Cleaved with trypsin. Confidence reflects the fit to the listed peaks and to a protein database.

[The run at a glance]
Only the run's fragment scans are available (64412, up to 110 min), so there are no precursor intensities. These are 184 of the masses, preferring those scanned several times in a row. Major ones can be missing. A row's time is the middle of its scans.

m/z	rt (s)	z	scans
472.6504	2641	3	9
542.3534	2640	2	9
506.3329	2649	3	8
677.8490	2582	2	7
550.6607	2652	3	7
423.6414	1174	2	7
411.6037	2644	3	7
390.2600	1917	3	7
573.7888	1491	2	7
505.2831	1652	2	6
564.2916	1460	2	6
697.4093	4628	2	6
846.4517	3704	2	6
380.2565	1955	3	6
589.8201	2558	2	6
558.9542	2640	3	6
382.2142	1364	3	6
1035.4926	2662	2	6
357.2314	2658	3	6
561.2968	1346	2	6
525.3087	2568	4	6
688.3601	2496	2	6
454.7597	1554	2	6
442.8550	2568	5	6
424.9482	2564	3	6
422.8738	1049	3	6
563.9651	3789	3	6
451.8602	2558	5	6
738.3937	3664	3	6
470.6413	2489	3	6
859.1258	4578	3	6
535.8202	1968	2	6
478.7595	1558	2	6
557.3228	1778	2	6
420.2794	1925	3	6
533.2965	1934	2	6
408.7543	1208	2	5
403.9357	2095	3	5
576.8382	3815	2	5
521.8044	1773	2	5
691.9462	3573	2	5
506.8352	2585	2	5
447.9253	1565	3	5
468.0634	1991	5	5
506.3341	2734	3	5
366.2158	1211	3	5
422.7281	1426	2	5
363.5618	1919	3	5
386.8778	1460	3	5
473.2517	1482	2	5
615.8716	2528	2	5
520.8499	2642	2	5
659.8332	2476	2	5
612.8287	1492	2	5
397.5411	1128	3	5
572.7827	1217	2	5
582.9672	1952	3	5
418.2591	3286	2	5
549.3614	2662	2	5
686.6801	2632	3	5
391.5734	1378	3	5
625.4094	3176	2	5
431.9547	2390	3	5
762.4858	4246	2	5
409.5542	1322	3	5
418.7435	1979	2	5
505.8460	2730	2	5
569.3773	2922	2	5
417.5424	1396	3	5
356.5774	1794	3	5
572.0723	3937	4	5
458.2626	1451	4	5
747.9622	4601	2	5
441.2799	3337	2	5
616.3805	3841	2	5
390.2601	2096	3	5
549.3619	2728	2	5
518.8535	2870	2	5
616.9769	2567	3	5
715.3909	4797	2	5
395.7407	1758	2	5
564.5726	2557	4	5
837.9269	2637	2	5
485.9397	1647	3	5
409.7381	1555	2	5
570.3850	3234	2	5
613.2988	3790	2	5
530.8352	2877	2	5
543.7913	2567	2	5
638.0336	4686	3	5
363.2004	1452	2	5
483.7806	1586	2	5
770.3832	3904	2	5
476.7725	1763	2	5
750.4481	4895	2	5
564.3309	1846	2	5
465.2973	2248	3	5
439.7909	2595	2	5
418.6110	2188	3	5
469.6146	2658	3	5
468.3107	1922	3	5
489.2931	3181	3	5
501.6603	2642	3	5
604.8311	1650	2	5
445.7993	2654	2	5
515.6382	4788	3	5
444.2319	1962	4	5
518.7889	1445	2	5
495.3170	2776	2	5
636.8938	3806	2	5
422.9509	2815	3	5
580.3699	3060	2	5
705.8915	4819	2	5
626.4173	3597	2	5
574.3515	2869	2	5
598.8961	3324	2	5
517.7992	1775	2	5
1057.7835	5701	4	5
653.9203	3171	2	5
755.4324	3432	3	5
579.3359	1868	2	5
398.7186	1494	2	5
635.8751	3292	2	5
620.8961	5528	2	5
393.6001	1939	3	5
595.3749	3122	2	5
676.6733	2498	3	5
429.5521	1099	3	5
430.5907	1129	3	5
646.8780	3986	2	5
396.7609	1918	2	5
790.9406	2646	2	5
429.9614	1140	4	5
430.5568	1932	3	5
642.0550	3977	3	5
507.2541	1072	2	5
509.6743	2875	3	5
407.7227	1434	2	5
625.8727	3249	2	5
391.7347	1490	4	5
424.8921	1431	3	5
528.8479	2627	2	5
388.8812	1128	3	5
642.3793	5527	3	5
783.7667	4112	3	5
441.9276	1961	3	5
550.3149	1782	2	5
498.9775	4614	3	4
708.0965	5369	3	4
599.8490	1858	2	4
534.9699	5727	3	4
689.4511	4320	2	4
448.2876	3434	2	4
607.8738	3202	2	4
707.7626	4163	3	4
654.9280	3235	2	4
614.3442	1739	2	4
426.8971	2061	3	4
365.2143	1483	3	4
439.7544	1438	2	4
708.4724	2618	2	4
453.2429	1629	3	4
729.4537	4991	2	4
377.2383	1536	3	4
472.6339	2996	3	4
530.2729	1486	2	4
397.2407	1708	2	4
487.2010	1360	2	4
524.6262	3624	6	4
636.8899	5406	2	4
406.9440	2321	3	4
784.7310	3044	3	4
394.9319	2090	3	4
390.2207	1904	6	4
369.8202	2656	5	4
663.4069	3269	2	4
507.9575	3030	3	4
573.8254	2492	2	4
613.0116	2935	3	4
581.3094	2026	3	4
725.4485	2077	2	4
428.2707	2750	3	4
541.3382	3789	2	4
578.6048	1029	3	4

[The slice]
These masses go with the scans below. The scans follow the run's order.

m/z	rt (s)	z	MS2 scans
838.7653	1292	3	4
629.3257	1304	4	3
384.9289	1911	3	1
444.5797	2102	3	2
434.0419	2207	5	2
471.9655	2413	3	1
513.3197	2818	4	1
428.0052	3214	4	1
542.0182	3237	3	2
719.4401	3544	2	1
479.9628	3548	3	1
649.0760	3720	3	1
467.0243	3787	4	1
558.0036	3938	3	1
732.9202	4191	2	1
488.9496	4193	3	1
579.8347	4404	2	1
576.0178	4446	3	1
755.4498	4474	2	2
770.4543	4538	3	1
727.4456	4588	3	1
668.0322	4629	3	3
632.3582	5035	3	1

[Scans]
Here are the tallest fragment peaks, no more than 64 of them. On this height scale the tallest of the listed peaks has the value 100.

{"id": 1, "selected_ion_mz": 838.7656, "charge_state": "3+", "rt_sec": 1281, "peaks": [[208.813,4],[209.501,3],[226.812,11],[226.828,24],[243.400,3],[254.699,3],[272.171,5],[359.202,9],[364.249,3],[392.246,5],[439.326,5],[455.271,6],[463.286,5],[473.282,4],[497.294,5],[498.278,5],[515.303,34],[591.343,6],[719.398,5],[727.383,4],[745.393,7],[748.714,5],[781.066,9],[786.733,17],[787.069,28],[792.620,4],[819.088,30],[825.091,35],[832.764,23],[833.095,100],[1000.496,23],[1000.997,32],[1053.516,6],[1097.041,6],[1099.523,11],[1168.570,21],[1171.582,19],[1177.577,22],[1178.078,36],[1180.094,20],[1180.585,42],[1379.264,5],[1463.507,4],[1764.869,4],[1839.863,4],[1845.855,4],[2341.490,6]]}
Matched peaks:
* 833.095 = precursor-NH3(3+)
* 515.303 = y4
* 1000.997 = b18(2+) isotope
* 832.764 = precursor-H2O(3+)
* 1000.496 = b18(2+)
* 1053.516 = y21-NH3(2+)
* 591.343 = b3
* 497.294 = y4-H2O
* 392.246 = b1
* 498.278 = y4-NH3
* 272.171 = y2
* 463.286 = b2
* 719.398 = b5
* 727.383 = y6
* 364.249 = a1
Proposed peptide: [TMTpro]-SAQGAGAQQTQGGGQRPDSRPR - fairly confident

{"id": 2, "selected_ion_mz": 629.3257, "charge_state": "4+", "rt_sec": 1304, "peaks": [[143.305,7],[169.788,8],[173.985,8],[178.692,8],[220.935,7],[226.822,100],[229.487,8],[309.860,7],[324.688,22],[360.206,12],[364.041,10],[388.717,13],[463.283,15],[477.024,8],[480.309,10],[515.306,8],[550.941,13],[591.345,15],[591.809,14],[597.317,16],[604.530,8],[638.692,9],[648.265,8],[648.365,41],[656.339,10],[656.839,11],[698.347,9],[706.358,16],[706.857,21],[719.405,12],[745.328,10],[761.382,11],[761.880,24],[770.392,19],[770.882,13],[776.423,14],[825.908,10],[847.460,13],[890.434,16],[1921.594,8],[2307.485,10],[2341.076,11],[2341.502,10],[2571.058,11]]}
The same neutral mass as scan 1, in a different charge state and at about the same time. The peaks in common include scan 1's b2, b3, b5 and y4.
Matched peaks:
* 648.365 = b4
* 761.880 = y14-NH3(2+)
* 706.857 = y13(2+) isotope
* 770.392 = y14(2+)
* 706.358 = y13(2+)
* 591.345 = b3
* 463.283 = b2
* 776.423 = b6
* 591.809 = y11(2+)
* 847.460 = b7
* 719.405 = b5
* 761.382 = y14-H2O(2+)
* 825.908 = y15-NH3(2+)
* 515.306 = y4
Proposed peptide: [TMTpro]-SAQGAGAQQTQGGGQRPDSRPR - fairly confident

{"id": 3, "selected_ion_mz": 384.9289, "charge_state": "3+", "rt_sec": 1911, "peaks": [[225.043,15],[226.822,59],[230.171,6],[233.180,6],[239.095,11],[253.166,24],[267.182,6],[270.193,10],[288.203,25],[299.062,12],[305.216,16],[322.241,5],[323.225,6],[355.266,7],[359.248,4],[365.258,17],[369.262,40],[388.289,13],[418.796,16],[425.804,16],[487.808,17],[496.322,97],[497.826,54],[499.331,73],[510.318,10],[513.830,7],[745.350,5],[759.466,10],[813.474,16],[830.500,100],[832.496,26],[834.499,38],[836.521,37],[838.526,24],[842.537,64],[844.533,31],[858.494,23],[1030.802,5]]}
Matched peaks: nothing assigned
Proposed peptide: unknown

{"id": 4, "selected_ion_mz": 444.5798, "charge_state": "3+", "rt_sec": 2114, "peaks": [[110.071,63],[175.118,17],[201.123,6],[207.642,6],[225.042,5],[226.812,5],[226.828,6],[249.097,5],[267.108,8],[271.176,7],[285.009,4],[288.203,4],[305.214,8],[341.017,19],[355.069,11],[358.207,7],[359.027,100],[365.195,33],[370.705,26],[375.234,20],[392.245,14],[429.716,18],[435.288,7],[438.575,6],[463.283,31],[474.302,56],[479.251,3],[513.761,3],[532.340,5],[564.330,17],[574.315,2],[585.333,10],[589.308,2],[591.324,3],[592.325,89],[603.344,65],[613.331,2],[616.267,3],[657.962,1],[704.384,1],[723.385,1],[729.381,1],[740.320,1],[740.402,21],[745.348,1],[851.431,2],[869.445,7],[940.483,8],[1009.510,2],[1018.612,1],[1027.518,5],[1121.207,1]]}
Matched peaks:
* 592.325 = b3
* 603.344 = y5
* 110.071 = imm(H)
* 474.302 = y4
* 365.195 = b4(2+)
* 463.283 = b2
* 370.705 = y6(2+)
* 740.402 = y6
* 375.234 = y3
* 429.716 = b5(2+)
* 564.330 = a3
* 175.118 = y1
* 392.245 = b1
* 585.333 = y5-H2O
* 267.108 = EH internal
* 940.483 = y8
* 305.214 = cleaved tag
* 435.288 = a2
* 358.207 = y3-NH3
* 869.445 = y7
* 271.176 = y2-NH3
* 201.123 = SL internal
* 438.575 = precursor-H2O(3+)
* 249.097 = EH-H2O internal
* 288.203 = y2
* 479.251 = b6(2+)
* 513.761 = b7-H2O(2+)
* 851.431 = y7-H2O
* 574.315 = b3-H2O
* 729.381 = b4
Proposed peptide: [TMTpro]-SAEHEVSLR - confident

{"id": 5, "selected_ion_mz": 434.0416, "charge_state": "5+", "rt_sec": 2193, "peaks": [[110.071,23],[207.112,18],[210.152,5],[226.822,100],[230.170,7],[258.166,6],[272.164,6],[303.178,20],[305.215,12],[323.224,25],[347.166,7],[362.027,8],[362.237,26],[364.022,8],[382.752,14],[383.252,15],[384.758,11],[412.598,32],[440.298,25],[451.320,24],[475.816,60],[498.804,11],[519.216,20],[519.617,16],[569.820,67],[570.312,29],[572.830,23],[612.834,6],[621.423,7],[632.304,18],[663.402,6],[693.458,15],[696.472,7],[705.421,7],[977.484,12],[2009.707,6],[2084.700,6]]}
Matched peaks: nothing assigned
Proposed peptide: no reliable match

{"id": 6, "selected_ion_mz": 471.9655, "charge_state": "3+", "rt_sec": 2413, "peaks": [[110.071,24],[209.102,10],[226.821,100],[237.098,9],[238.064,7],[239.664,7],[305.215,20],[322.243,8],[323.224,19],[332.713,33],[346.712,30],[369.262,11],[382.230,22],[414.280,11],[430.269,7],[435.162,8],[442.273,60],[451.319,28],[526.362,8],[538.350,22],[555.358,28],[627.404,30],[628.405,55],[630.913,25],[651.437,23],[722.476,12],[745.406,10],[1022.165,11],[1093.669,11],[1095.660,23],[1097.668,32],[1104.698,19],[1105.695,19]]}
Matched peaks:
* 442.273 = b1
* 346.712 = b3(2+)
* 451.319 = y1
* 555.358 = b2
* 110.071 = imm(H)
* 651.437 = y3
* 382.230 = b4(2+)
* 538.350 = y2
* 305.215 = cleaved tag
* 722.476 = y4
* 414.280 = a1
* 430.269 = y5(2+)
Proposed peptide: [TMTpro]-HIHALSK[TMTpro] - confident

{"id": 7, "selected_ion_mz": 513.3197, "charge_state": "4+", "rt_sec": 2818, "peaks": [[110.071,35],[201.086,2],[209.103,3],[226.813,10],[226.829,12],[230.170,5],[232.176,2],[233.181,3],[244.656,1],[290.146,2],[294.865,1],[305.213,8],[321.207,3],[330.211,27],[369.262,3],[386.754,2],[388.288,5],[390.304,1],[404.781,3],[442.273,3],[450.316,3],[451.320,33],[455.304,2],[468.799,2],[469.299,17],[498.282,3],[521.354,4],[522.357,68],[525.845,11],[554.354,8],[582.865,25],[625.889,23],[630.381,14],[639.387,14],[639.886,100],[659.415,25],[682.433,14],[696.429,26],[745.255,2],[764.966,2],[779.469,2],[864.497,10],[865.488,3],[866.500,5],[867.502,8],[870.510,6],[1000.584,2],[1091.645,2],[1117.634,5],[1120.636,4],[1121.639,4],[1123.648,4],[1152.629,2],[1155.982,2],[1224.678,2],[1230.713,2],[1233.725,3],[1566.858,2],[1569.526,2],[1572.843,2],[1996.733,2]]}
Matched peaks:
* 639.886 = b7(2+)
* 522.357 = y2
* 110.071 = imm(H)
* 451.320 = y1
* 330.211 = y3(2+)
* 696.429 = b8(2+)
* 659.415 = y3
* 582.865 = b6(2+)
* 469.299 = b3(2+)
* 525.845 = b4(2+)
* 554.354 = b5(2+)
* 305.213 = cleaved tag
* 369.262 = b1(2+)
* 209.103 = HA internal
* 404.781 = b2(2+)
* 386.754 = y4(2+)
* 1000.584 = y7
* 201.086 = AE internal
Proposed peptide: [TMTpro]-K[TMTpro]AELGGNIHAK[TMTpro] - confident

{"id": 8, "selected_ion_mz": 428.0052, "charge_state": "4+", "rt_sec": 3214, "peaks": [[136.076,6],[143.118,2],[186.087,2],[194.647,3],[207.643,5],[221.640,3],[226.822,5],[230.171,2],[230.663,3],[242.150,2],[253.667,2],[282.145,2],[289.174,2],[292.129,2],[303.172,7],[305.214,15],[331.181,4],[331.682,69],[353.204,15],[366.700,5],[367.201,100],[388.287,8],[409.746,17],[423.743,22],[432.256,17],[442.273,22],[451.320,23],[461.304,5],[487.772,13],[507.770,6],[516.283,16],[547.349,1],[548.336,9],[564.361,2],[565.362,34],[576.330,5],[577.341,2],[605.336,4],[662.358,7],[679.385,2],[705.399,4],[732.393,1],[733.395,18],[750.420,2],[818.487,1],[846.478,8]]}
Matched peaks:
* 367.201 = b4(2+)
* 331.682 = b3(2+)
* 565.362 = y2
* 451.320 = y1
* 442.273 = b1
* 423.743 = b5(2+)
* 733.395 = b4
* 516.283 = b7(2+)
* 305.214 = cleaved tag
* 487.772 = b6(2+)
* 548.336 = y2-NH3
* 846.478 = b5
* 303.172 = b2(2+)
* 662.358 = b3
* 136.076 = imm(Y)
* 507.770 = b7-NH3(2+)
* 605.336 = b2
* 705.399 = a4
* 221.640 = b1(2+)
* 186.087 = QG internal
* 292.129 = YGA internal
* 242.150 = LQ internal
* 577.341 = a2
* 818.487 = a5
* 547.349 = y2-H2O
Proposed peptide: [TMTpro]-HYGALQGLNK[TMTpro] - confident

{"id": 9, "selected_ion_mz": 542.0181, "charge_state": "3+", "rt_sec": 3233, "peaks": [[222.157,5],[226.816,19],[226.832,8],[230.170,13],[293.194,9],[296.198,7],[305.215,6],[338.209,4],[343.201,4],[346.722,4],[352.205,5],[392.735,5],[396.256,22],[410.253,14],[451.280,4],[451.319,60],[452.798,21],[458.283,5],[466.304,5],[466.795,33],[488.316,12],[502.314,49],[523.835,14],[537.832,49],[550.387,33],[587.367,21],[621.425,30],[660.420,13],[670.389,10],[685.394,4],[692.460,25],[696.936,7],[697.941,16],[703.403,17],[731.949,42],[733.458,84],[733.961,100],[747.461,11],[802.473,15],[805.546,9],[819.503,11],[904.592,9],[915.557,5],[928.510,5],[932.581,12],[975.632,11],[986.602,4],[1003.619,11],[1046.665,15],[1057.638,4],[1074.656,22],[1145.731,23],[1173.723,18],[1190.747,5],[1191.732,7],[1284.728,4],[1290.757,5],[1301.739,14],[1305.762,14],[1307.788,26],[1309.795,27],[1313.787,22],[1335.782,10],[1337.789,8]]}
Matched peaks:
* 451.319 = y1
* 502.314 = b7(2+)
* 537.832 = b8(2+)
* 466.795 = b6(2+)
* 550.387 = y2
* 621.425 = y3
* 692.460 = y4
* 1145.731 = a9
* 1074.656 = b8
* 587.367 = b9(2+)
* 1173.723 = b9
* 703.403 = b4-NH3
* 1046.665 = a8
* 802.473 = b5-NH3
* 410.253 = b5(2+)
* 932.581 = b6
* 975.632 = a7
* 1003.619 = b7
* 819.503 = b5
* 904.592 = a6
* 805.546 = y5
* 305.215 = cleaved tag
* 352.205 = b4-NH3(2+)
* 458.283 = b6-NH3(2+)
* 915.557 = b6-NH3
* 1057.638 = b8-NH3
* 986.602 = b7-NH3
Proposed peptide: [TMTpro]-RTGTVLAAVK[TMTpro] - confident

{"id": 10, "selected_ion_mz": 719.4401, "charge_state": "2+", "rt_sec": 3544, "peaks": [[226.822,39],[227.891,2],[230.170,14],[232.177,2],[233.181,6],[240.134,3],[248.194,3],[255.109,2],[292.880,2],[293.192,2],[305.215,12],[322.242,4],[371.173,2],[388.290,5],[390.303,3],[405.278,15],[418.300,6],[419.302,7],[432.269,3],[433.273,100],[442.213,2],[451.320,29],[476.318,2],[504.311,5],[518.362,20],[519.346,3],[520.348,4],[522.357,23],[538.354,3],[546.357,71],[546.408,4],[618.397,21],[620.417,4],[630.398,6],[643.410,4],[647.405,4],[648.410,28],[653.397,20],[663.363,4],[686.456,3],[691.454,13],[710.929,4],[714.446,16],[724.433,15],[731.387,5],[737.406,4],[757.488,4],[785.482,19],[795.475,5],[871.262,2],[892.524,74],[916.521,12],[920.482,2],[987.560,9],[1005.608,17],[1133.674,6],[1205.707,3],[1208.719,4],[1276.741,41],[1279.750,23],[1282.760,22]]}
Matched peaks:
* 433.273 = b1
* 892.524 = y6
* 546.357 = b2
* 451.320 = y1
* 522.357 = y2
* 518.362 = a2
* 653.397 = y3
* 785.482 = b5
* 1005.608 = y7
* 714.446 = b4
* 724.433 = y4
* 405.278 = a1
* 916.521 = b6
* 305.215 = cleaved tag
* 987.560 = b7
* 795.475 = y5
* 710.929 = precursor-NH3(2+)
* 643.410 = b3
* 757.488 = a5
* 686.456 = a4
* 240.134 = PAA internal
* 442.213 = PAAMA internal
* 371.173 = PAAM internal
Proposed peptide: [TMTpro]-QLPAAMAK[TMTpro] - confident

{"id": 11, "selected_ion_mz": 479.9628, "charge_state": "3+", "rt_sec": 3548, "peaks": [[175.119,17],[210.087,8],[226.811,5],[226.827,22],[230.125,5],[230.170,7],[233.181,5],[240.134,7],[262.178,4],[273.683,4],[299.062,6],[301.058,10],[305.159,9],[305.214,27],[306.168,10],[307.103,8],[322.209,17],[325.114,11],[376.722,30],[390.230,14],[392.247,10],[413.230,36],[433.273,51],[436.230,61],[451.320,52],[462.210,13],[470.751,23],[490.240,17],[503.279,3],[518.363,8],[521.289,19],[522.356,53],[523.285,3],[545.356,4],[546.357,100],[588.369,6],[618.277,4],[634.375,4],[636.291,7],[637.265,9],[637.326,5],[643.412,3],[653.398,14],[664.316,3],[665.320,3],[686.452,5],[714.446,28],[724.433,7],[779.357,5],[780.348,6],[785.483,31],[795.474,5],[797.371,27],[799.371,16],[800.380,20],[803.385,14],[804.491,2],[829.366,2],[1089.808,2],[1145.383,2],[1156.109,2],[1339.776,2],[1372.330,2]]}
Same neutral mass as scan 10, at another charge and at about the same time. The peaks in common include that scan's b3, b4, b5, y1, y2, y3, y4 and y5.
Matched peaks:
* 546.357 = b2
* 522.356 = y2
* 451.320 = y1
* 433.273 = b1
* 785.483 = b5
* 714.446 = b4
* 305.214 = cleaved tag
* 653.398 = y3
* 518.363 = a2
* 724.433 = y4
* 240.134 = PAA internal
* 686.452 = a4
* 795.474 = y5
* 643.412 = b3
Proposed peptide: [TMTpro]-QLPAAMAK[TMTpro] - confident

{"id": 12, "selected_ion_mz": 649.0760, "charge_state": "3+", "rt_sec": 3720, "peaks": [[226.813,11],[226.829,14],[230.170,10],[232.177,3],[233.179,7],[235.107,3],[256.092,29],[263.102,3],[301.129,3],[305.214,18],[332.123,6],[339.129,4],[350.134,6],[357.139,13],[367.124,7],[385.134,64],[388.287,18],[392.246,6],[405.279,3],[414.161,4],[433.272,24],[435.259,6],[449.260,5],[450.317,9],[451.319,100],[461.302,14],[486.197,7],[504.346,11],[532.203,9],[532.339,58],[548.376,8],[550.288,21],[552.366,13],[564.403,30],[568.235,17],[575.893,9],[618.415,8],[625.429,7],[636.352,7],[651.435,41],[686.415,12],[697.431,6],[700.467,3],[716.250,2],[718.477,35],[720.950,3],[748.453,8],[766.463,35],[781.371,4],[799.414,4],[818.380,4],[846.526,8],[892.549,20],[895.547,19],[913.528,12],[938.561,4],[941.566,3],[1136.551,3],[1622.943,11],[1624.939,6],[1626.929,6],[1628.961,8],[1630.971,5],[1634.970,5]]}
Matched peaks:
* 451.319 = y1
* 305.214 = cleaved tag
* 552.366 = y2
* 846.526 = b5
* 618.415 = b3
* 697.431 = b7(2+)
* 392.246 = b1
* 720.950 = y7(2+)
Proposed peptide: [TMTpro]-SILIDK[TMTpro]N[Deamidated]TK[TMTpro] - confident

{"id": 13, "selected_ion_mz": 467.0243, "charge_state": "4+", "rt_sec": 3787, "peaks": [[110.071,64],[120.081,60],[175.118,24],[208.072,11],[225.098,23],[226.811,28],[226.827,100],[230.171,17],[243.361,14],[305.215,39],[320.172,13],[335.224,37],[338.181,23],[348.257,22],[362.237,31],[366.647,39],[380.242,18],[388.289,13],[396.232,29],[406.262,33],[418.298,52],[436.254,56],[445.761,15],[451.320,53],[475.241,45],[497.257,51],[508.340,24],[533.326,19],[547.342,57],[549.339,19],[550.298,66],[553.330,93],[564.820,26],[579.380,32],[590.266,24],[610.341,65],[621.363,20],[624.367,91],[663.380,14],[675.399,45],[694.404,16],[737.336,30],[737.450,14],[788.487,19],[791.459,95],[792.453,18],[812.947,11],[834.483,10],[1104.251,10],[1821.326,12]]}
Matched peaks:
* 791.459 = y5
* 553.330 = b2
* 624.367 = b3
* 110.071 = imm(H)
* 120.081 = imm(F)
* 451.320 = y1
* 305.215 = cleaved tag
* 406.262 = b1
* 579.380 = y3
* 396.232 = y5(2+)
* 564.820 = y8(2+)
* 508.340 = y2
* 621.363 = y9(2+)
* 694.404 = y4
* 737.450 = b4
Proposed peptide: [TMTpro]-TFAIISHPDAGK[TMTpro] - confident
Probable second peptide in the scan: [TMTpro]-MNIFDHYR/3 at m/z 467.24, with y1 175.118, y2 338.181, y3 475.241, b2 550.298, y4 590.266, b3 663.380, y5 737.336

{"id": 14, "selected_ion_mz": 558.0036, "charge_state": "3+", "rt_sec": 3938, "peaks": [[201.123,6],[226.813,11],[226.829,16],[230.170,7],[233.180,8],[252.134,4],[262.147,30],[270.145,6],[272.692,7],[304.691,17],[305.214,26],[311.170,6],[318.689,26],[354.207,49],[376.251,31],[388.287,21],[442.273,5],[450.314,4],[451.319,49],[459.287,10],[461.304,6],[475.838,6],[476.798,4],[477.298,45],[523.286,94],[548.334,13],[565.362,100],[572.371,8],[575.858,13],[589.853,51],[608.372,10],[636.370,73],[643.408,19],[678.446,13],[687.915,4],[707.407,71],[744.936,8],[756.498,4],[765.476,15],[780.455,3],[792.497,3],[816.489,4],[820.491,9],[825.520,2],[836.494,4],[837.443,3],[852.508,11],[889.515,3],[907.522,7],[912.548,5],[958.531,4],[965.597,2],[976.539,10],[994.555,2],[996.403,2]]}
Matched peaks:
* 565.362 = y2
* 523.286 = b2
* 636.370 = b3
* 707.407 = b4
* 451.319 = y1
* 376.251 = b1
* 305.214 = cleaved tag
* 643.408 = b4-CH4SO
* 765.476 = y4
* 678.446 = y3
* 548.334 = y2-NH3
* 852.508 = y5
* 608.372 = a3
* 459.287 = b2-CH4SO
* 976.539 = b7-H2O
* 820.491 = b5
* 572.371 = b3-CH4SO
* 907.522 = b6
* 201.123 = LS internal
* 836.494 = precursor(2+)
* 889.515 = b6-H2O
* 792.497 = a5
* 965.597 = y6
* 994.555 = b7
Proposed peptide: [TMTpro]-AM[Oxidation]IALSSINK[TMTpro] - confident

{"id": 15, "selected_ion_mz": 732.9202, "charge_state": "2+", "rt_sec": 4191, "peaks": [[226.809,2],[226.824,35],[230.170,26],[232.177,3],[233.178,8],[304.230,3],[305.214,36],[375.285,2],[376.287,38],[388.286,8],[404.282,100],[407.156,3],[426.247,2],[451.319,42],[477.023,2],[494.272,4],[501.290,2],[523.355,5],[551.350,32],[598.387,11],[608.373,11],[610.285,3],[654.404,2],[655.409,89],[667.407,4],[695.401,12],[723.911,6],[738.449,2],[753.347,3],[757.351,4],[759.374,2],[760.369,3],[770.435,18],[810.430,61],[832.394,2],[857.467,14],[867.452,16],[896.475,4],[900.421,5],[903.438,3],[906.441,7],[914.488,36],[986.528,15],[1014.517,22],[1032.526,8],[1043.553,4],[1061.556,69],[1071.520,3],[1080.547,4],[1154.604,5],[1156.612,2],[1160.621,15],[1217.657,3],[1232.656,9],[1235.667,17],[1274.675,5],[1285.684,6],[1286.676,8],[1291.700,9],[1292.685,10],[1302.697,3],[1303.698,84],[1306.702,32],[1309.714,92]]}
Matched peaks:
* 404.282 = b1
* 655.409 = y3
* 1061.556 = y7
* 810.430 = b5
* 451.319 = y1
* 376.287 = a1
* 305.214 = cleaved tag
* 914.488 = y6
* 551.350 = b2
* 1014.517 = b7
* 770.435 = y4
* 867.452 = b6
* 986.528 = a7
* 857.467 = y5
* 695.401 = b4
* 608.373 = b3
* 598.387 = y2
* 723.911 = precursor-H2O(2+)
* 523.355 = a2
* 1043.553 = y7-H2O
* 896.475 = y6-H2O
* 667.407 = a4
* 407.156 = FGSD internal
Proposed peptide: [TMTpro]-VFGSDGFK[TMTpro] - confident

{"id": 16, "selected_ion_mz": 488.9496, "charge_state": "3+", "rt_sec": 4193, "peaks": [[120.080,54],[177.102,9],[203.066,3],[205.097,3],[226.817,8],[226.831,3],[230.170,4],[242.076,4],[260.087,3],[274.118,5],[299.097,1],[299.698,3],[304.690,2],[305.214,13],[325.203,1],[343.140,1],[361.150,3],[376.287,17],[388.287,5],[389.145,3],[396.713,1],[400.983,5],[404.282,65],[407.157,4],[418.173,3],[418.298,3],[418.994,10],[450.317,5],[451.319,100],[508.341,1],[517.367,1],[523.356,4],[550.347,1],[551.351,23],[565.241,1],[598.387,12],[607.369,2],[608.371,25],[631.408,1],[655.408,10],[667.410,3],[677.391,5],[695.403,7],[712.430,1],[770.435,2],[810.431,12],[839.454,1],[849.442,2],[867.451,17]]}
The same neutral mass as scan 15, at another charge and at about the same time. Shared peaks include that scan's b3, b4, b5, b6, y1, y2, y3 and y4.
Matched peaks:
* 451.319 = y1
* 404.282 = b1
* 120.080 = imm(F)
* 608.371 = b3
* 551.351 = b2
* 376.287 = a1
* 867.451 = b6
* 305.214 = cleaved tag
* 810.431 = b5
* 598.387 = y2
* 655.408 = y3
* 177.102 = FG-CO internal
* 695.403 = b4
* 677.391 = b4-H2O
* 523.356 = a2
* 242.076 = GSD-H2O internal
* 407.157 = FGSD internal
* 299.698 = y2(2+)
* 667.410 = a4
* 205.097 = FG internal
* 203.066 = SD internal
* 260.087 = GSD internal
* 849.442 = b6-H2O
* 770.435 = y4
* 839.454 = y5-H2O
Proposed peptide: [TMTpro]-VFGSDGFK[TMTpro] - confident

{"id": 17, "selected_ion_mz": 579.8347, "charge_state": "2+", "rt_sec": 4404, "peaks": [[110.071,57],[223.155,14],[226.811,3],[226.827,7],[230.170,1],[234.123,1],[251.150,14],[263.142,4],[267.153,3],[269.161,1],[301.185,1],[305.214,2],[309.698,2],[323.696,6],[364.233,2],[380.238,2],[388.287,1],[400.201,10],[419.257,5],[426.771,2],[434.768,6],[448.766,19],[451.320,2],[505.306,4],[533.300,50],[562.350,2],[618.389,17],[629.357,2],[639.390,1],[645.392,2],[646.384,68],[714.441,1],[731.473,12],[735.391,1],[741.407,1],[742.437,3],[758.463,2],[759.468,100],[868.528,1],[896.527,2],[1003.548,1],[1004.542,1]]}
Matched peaks:
* 759.468 = b4
* 646.384 = b3
* 110.071 = imm(H)
* 533.300 = b2
* 448.766 = b5(2+)
* 618.389 = a3
* 251.150 = LH internal
* 223.155 = LH-CO internal
* 731.473 = a4
* 400.201 = y3
* 419.257 = b1
* 263.142 = y2
* 505.306 = b6(2+)
* 742.437 = b4-NH3
* 896.527 = b5
* 305.214 = cleaved tag
* 364.233 = LLH internal
* 629.357 = b3-NH3
* 868.528 = a5
Proposed peptide: [TMTpro]-NNLLHIM - confident

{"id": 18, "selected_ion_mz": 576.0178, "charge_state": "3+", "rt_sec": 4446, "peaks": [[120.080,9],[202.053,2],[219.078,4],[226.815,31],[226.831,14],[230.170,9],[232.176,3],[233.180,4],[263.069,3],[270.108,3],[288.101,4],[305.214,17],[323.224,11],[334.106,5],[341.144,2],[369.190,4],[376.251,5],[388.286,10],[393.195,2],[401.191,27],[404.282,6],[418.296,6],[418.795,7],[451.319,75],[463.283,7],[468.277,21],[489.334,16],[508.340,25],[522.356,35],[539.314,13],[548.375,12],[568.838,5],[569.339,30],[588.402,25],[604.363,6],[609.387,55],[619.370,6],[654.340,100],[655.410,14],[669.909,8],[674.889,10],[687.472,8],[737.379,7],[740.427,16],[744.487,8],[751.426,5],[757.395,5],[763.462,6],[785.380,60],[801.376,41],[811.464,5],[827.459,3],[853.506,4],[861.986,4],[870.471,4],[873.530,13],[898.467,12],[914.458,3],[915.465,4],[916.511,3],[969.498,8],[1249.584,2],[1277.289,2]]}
Matched peaks:
* 451.319 = y1
* 588.402 = b3
* 508.340 = y2
* 305.214 = cleaved tag
* 489.334 = b2
* 655.410 = y3
* 873.530 = b6
* 120.080 = imm(F)
* 744.487 = b5
* 687.472 = b4
* 376.251 = b1
* 853.506 = y5
Proposed peptide: [TMTpro]-ALVVGEPTFGK[TMTpro] - confident
Probable second peptide in the scan: [TMTpro]-YADM[Oxidation]LAMSAK[TMTpro]/3 at m/z 575.64, with y2 522.356, b2 539.314, y3 609.387, b3 654.340, y4 740.427, b4 801.376, y5 811.464, b5 914.458

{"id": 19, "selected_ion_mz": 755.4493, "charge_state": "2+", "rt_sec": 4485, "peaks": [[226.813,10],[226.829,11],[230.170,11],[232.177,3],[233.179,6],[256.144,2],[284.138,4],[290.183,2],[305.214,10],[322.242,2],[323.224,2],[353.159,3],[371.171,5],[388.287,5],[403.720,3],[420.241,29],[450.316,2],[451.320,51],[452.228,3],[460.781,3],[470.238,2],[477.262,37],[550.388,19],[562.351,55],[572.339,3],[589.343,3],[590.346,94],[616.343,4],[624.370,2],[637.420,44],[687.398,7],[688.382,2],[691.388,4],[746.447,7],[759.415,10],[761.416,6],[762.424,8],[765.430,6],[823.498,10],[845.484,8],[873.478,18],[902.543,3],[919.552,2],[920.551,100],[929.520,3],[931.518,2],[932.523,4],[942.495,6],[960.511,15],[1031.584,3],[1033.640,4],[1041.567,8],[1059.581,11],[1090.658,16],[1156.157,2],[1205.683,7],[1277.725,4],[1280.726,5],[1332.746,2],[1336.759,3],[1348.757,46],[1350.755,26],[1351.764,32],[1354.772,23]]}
Matched peaks:
* 920.551 = y5
* 590.346 = b3
* 562.351 = a3
* 451.320 = y1
* 637.420 = y3
* 477.262 = b2
* 420.241 = b1
* 550.388 = y2
* 873.478 = b5
* 1090.658 = y7
* 960.511 = b6
* 1059.581 = b7
* 823.498 = y4
* 305.214 = cleaved tag
* 1041.567 = b7-H2O
* 845.484 = a5
* 687.398 = b4
* 746.447 = precursor-H2O(2+)
* 942.495 = b6-H2O
* 371.171 = PWS internal
* 1033.640 = y6
* 284.138 = PW internal
* 1031.584 = a7
* 353.159 = PWS-H2O internal
* 460.781 = y5(2+)
* 902.543 = y5-H2O
* 572.339 = b3-H2O
* 470.238 = PWSV internal
* 256.144 = PW-CO internal
Proposed peptide: [TMTpro]-DGLPWSVK[TMTpro] - confident

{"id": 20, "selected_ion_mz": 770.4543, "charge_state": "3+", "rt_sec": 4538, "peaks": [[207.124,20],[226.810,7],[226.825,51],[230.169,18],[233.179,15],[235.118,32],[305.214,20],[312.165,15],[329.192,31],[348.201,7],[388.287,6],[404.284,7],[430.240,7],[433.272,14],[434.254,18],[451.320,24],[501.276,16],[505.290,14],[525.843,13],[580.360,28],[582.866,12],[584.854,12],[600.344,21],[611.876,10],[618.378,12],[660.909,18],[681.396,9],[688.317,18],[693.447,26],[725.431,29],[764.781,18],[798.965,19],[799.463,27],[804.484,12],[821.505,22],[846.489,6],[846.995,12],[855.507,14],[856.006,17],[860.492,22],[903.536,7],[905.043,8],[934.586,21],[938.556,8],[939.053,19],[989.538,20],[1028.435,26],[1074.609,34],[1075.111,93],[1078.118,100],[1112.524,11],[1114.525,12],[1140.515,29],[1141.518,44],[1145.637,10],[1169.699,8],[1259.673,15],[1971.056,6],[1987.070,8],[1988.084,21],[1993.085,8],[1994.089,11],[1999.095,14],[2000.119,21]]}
Matched peaks:
* 329.192 = y3
* 725.431 = b8(2+)
* 799.463 = b9(2+) isotope
* 860.492 = y8
* 600.344 = y6
* 305.214 = cleaved tag
* 989.538 = y9
* 798.965 = b9(2+)
* 434.254 = b1
* 660.909 = b7(2+)
* 764.781 = precursor-NH3(3+)
* 856.006 = b10(2+) isotope
* 501.276 = y5
* 1259.673 = y12
* 312.165 = y3-NH3
* 505.290 = b2
* 855.507 = b10(2+)
* 525.843 = b4(2+)
* 582.866 = b5(2+)
* 618.378 = b3
* 846.995 = b10-NH3(2+)
* 1145.637 = y11
* 938.556 = y15(2+)
* 905.043 = b11(2+)
* 430.240 = y4
* 846.489 = y13(2+)
Proposed peptide: [TMTpro]-EALK[TMTpro]NGVEFIVATPGR - confident

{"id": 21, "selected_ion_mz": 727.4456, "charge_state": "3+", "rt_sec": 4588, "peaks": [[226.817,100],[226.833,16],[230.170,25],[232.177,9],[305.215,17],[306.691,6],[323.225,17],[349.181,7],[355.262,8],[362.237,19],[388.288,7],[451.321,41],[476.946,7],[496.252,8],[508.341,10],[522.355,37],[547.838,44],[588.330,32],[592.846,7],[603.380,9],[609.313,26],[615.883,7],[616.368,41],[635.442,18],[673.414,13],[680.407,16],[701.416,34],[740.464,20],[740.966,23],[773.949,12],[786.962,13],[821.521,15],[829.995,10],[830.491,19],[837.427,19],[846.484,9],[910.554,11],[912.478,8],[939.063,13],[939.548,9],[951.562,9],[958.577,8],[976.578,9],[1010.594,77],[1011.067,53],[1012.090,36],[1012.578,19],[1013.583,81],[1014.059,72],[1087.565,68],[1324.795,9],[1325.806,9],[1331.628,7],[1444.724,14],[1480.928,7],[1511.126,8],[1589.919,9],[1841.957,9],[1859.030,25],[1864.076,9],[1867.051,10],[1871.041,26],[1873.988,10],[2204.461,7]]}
Matched peaks:
* 451.321 = y1
* 522.355 = y2
* 701.416 = b4
* 588.330 = b3
* 740.966 = y7(2+) isotope
* 740.464 = y7(2+)
* 830.491 = b9(2+) isotope
* 362.237 = b1
* 635.442 = y3
* 305.215 = cleaved tag
* 680.407 = b7(2+)
* 821.521 = y4
* 829.995 = b9(2+)
* 615.883 = b6(2+)
Proposed peptide: [TMTpro]-GPELPK[TMTpro]EWLAK[TMTpro] - confident
Probable second peptide in the scan: [TMTpro]-K[TMTpro]LEDHIVEFWTR/3 at m/z 727.75, with y4 609.313, y6 837.427, y8 1087.565, y11 1444.724

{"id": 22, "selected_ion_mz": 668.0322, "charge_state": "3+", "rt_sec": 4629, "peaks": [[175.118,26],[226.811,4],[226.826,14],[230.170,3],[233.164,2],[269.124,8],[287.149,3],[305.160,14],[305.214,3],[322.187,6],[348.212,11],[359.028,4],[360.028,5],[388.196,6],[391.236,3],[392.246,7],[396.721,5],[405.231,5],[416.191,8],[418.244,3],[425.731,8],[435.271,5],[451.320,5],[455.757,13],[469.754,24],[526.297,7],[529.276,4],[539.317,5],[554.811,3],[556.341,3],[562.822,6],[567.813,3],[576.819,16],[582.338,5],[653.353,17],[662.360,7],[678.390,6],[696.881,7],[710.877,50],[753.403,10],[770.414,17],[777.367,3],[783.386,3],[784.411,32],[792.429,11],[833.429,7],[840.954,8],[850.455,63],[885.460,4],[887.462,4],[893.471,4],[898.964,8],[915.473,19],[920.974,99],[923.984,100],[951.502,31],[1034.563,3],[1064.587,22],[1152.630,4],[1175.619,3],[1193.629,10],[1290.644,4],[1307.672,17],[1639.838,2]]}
Matched peaks:
* 850.455 = y7
* 710.877 = b10(2+)
* 784.411 = b11(2+)
* 951.502 = y8
* 175.118 = y1
* 469.754 = b5(2+)
* 1064.587 = y9
* 1307.672 = y11
* 576.819 = b7(2+)
* 305.160 = y2-NH3
* 792.429 = b4-NH3
* 348.212 = b3(2+)
* 753.403 = y6
* 1193.629 = y10
* 840.954 = b12(2+)
* 425.731 = y7(2+)
* 269.124 = PGN internal
* 416.191 = PGNF internal
* 392.246 = b1
* 833.429 = y7-NH3
* 526.297 = b6(2+)
* 662.360 = precursor-NH3(3+)
* 678.390 = b3-NH3
* 322.187 = y2
* 539.317 = b2
* 396.721 = b4-NH3(2+)
* 435.271 = y3
* 582.338 = y4
* 405.231 = b4(2+)
* 1152.630 = b7
* 529.276 = PGNFI internal
* 1290.644 = y11-NH3
* 1175.619 = y10-H2O
* 418.244 = y3-NH3
* 567.813 = b7-H2O(2+)
* 305.214 = cleaved tag
* 1034.563 = b6-NH3
Proposed peptide: [TMTpro]-SFRNEITPGNFIFR - confident

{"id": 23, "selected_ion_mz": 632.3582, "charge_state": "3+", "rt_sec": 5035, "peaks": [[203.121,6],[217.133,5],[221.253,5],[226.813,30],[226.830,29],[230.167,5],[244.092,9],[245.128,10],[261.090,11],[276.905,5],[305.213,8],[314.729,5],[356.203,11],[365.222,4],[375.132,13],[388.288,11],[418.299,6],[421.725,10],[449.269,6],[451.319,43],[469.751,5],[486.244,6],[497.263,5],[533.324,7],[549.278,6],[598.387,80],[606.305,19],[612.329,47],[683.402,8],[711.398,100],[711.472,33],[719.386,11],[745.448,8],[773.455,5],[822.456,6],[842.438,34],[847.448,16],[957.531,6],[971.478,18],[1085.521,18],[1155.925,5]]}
Matched peaks: nothing assigned
Proposed peptide: not identified

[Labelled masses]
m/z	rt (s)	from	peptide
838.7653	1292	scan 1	[TMTpro]-SAQGAGAQQTQGGGQRPDSRPR
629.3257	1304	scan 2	[TMTpro]-SAQGAGAQQTQGGGQRPDSRPR
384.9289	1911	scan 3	not assigned
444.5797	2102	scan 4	[TMTpro]-SAEHEVSLR
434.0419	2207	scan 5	not assigned
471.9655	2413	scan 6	[TMTpro]-HIHALSK[TMTpro]
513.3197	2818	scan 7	[TMTpro]-K[TMTpro]AELGGNIHAK[TMTpro]
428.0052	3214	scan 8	[TMTpro]-HYGALQGLNK[TMTpro]
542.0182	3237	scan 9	[TMTpro]-RTGTVLAAVK[TMTpro]
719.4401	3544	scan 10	[TMTpro]-QLPAAMAK[TMTpro]
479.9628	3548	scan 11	[TMTpro]-QLPAAMAK[TMTpro]
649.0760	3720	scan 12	[TMTpro]-SILIDK[TMTpro]N[Deamidated]TK[TMTpro]
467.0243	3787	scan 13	[TMTpro]-TFAIISHPDAGK[TMTpro]
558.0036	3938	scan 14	[TMTpro]-AM[Oxidation]IALSSINK[TMTpro]
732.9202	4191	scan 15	[TMTpro]-VFGSDGFK[TMTpro]
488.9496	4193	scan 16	[TMTpro]-VFGSDGFK[TMTpro]
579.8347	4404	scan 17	[TMTpro]-NNLLHIM
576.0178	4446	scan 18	[TMTpro]-ALVVGEPTFGK[TMTpro]
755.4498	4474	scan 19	[TMTpro]-DGLPWSVK[TMTpro]
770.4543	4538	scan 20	[TMTpro]-EALK[TMTpro]NGVEFIVATPGR
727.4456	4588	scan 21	[TMTpro]-GPELPK[TMTpro]EWLAK[TMTpro]
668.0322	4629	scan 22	[TMTpro]-SFRNEITPGNFIFR
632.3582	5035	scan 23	not assigned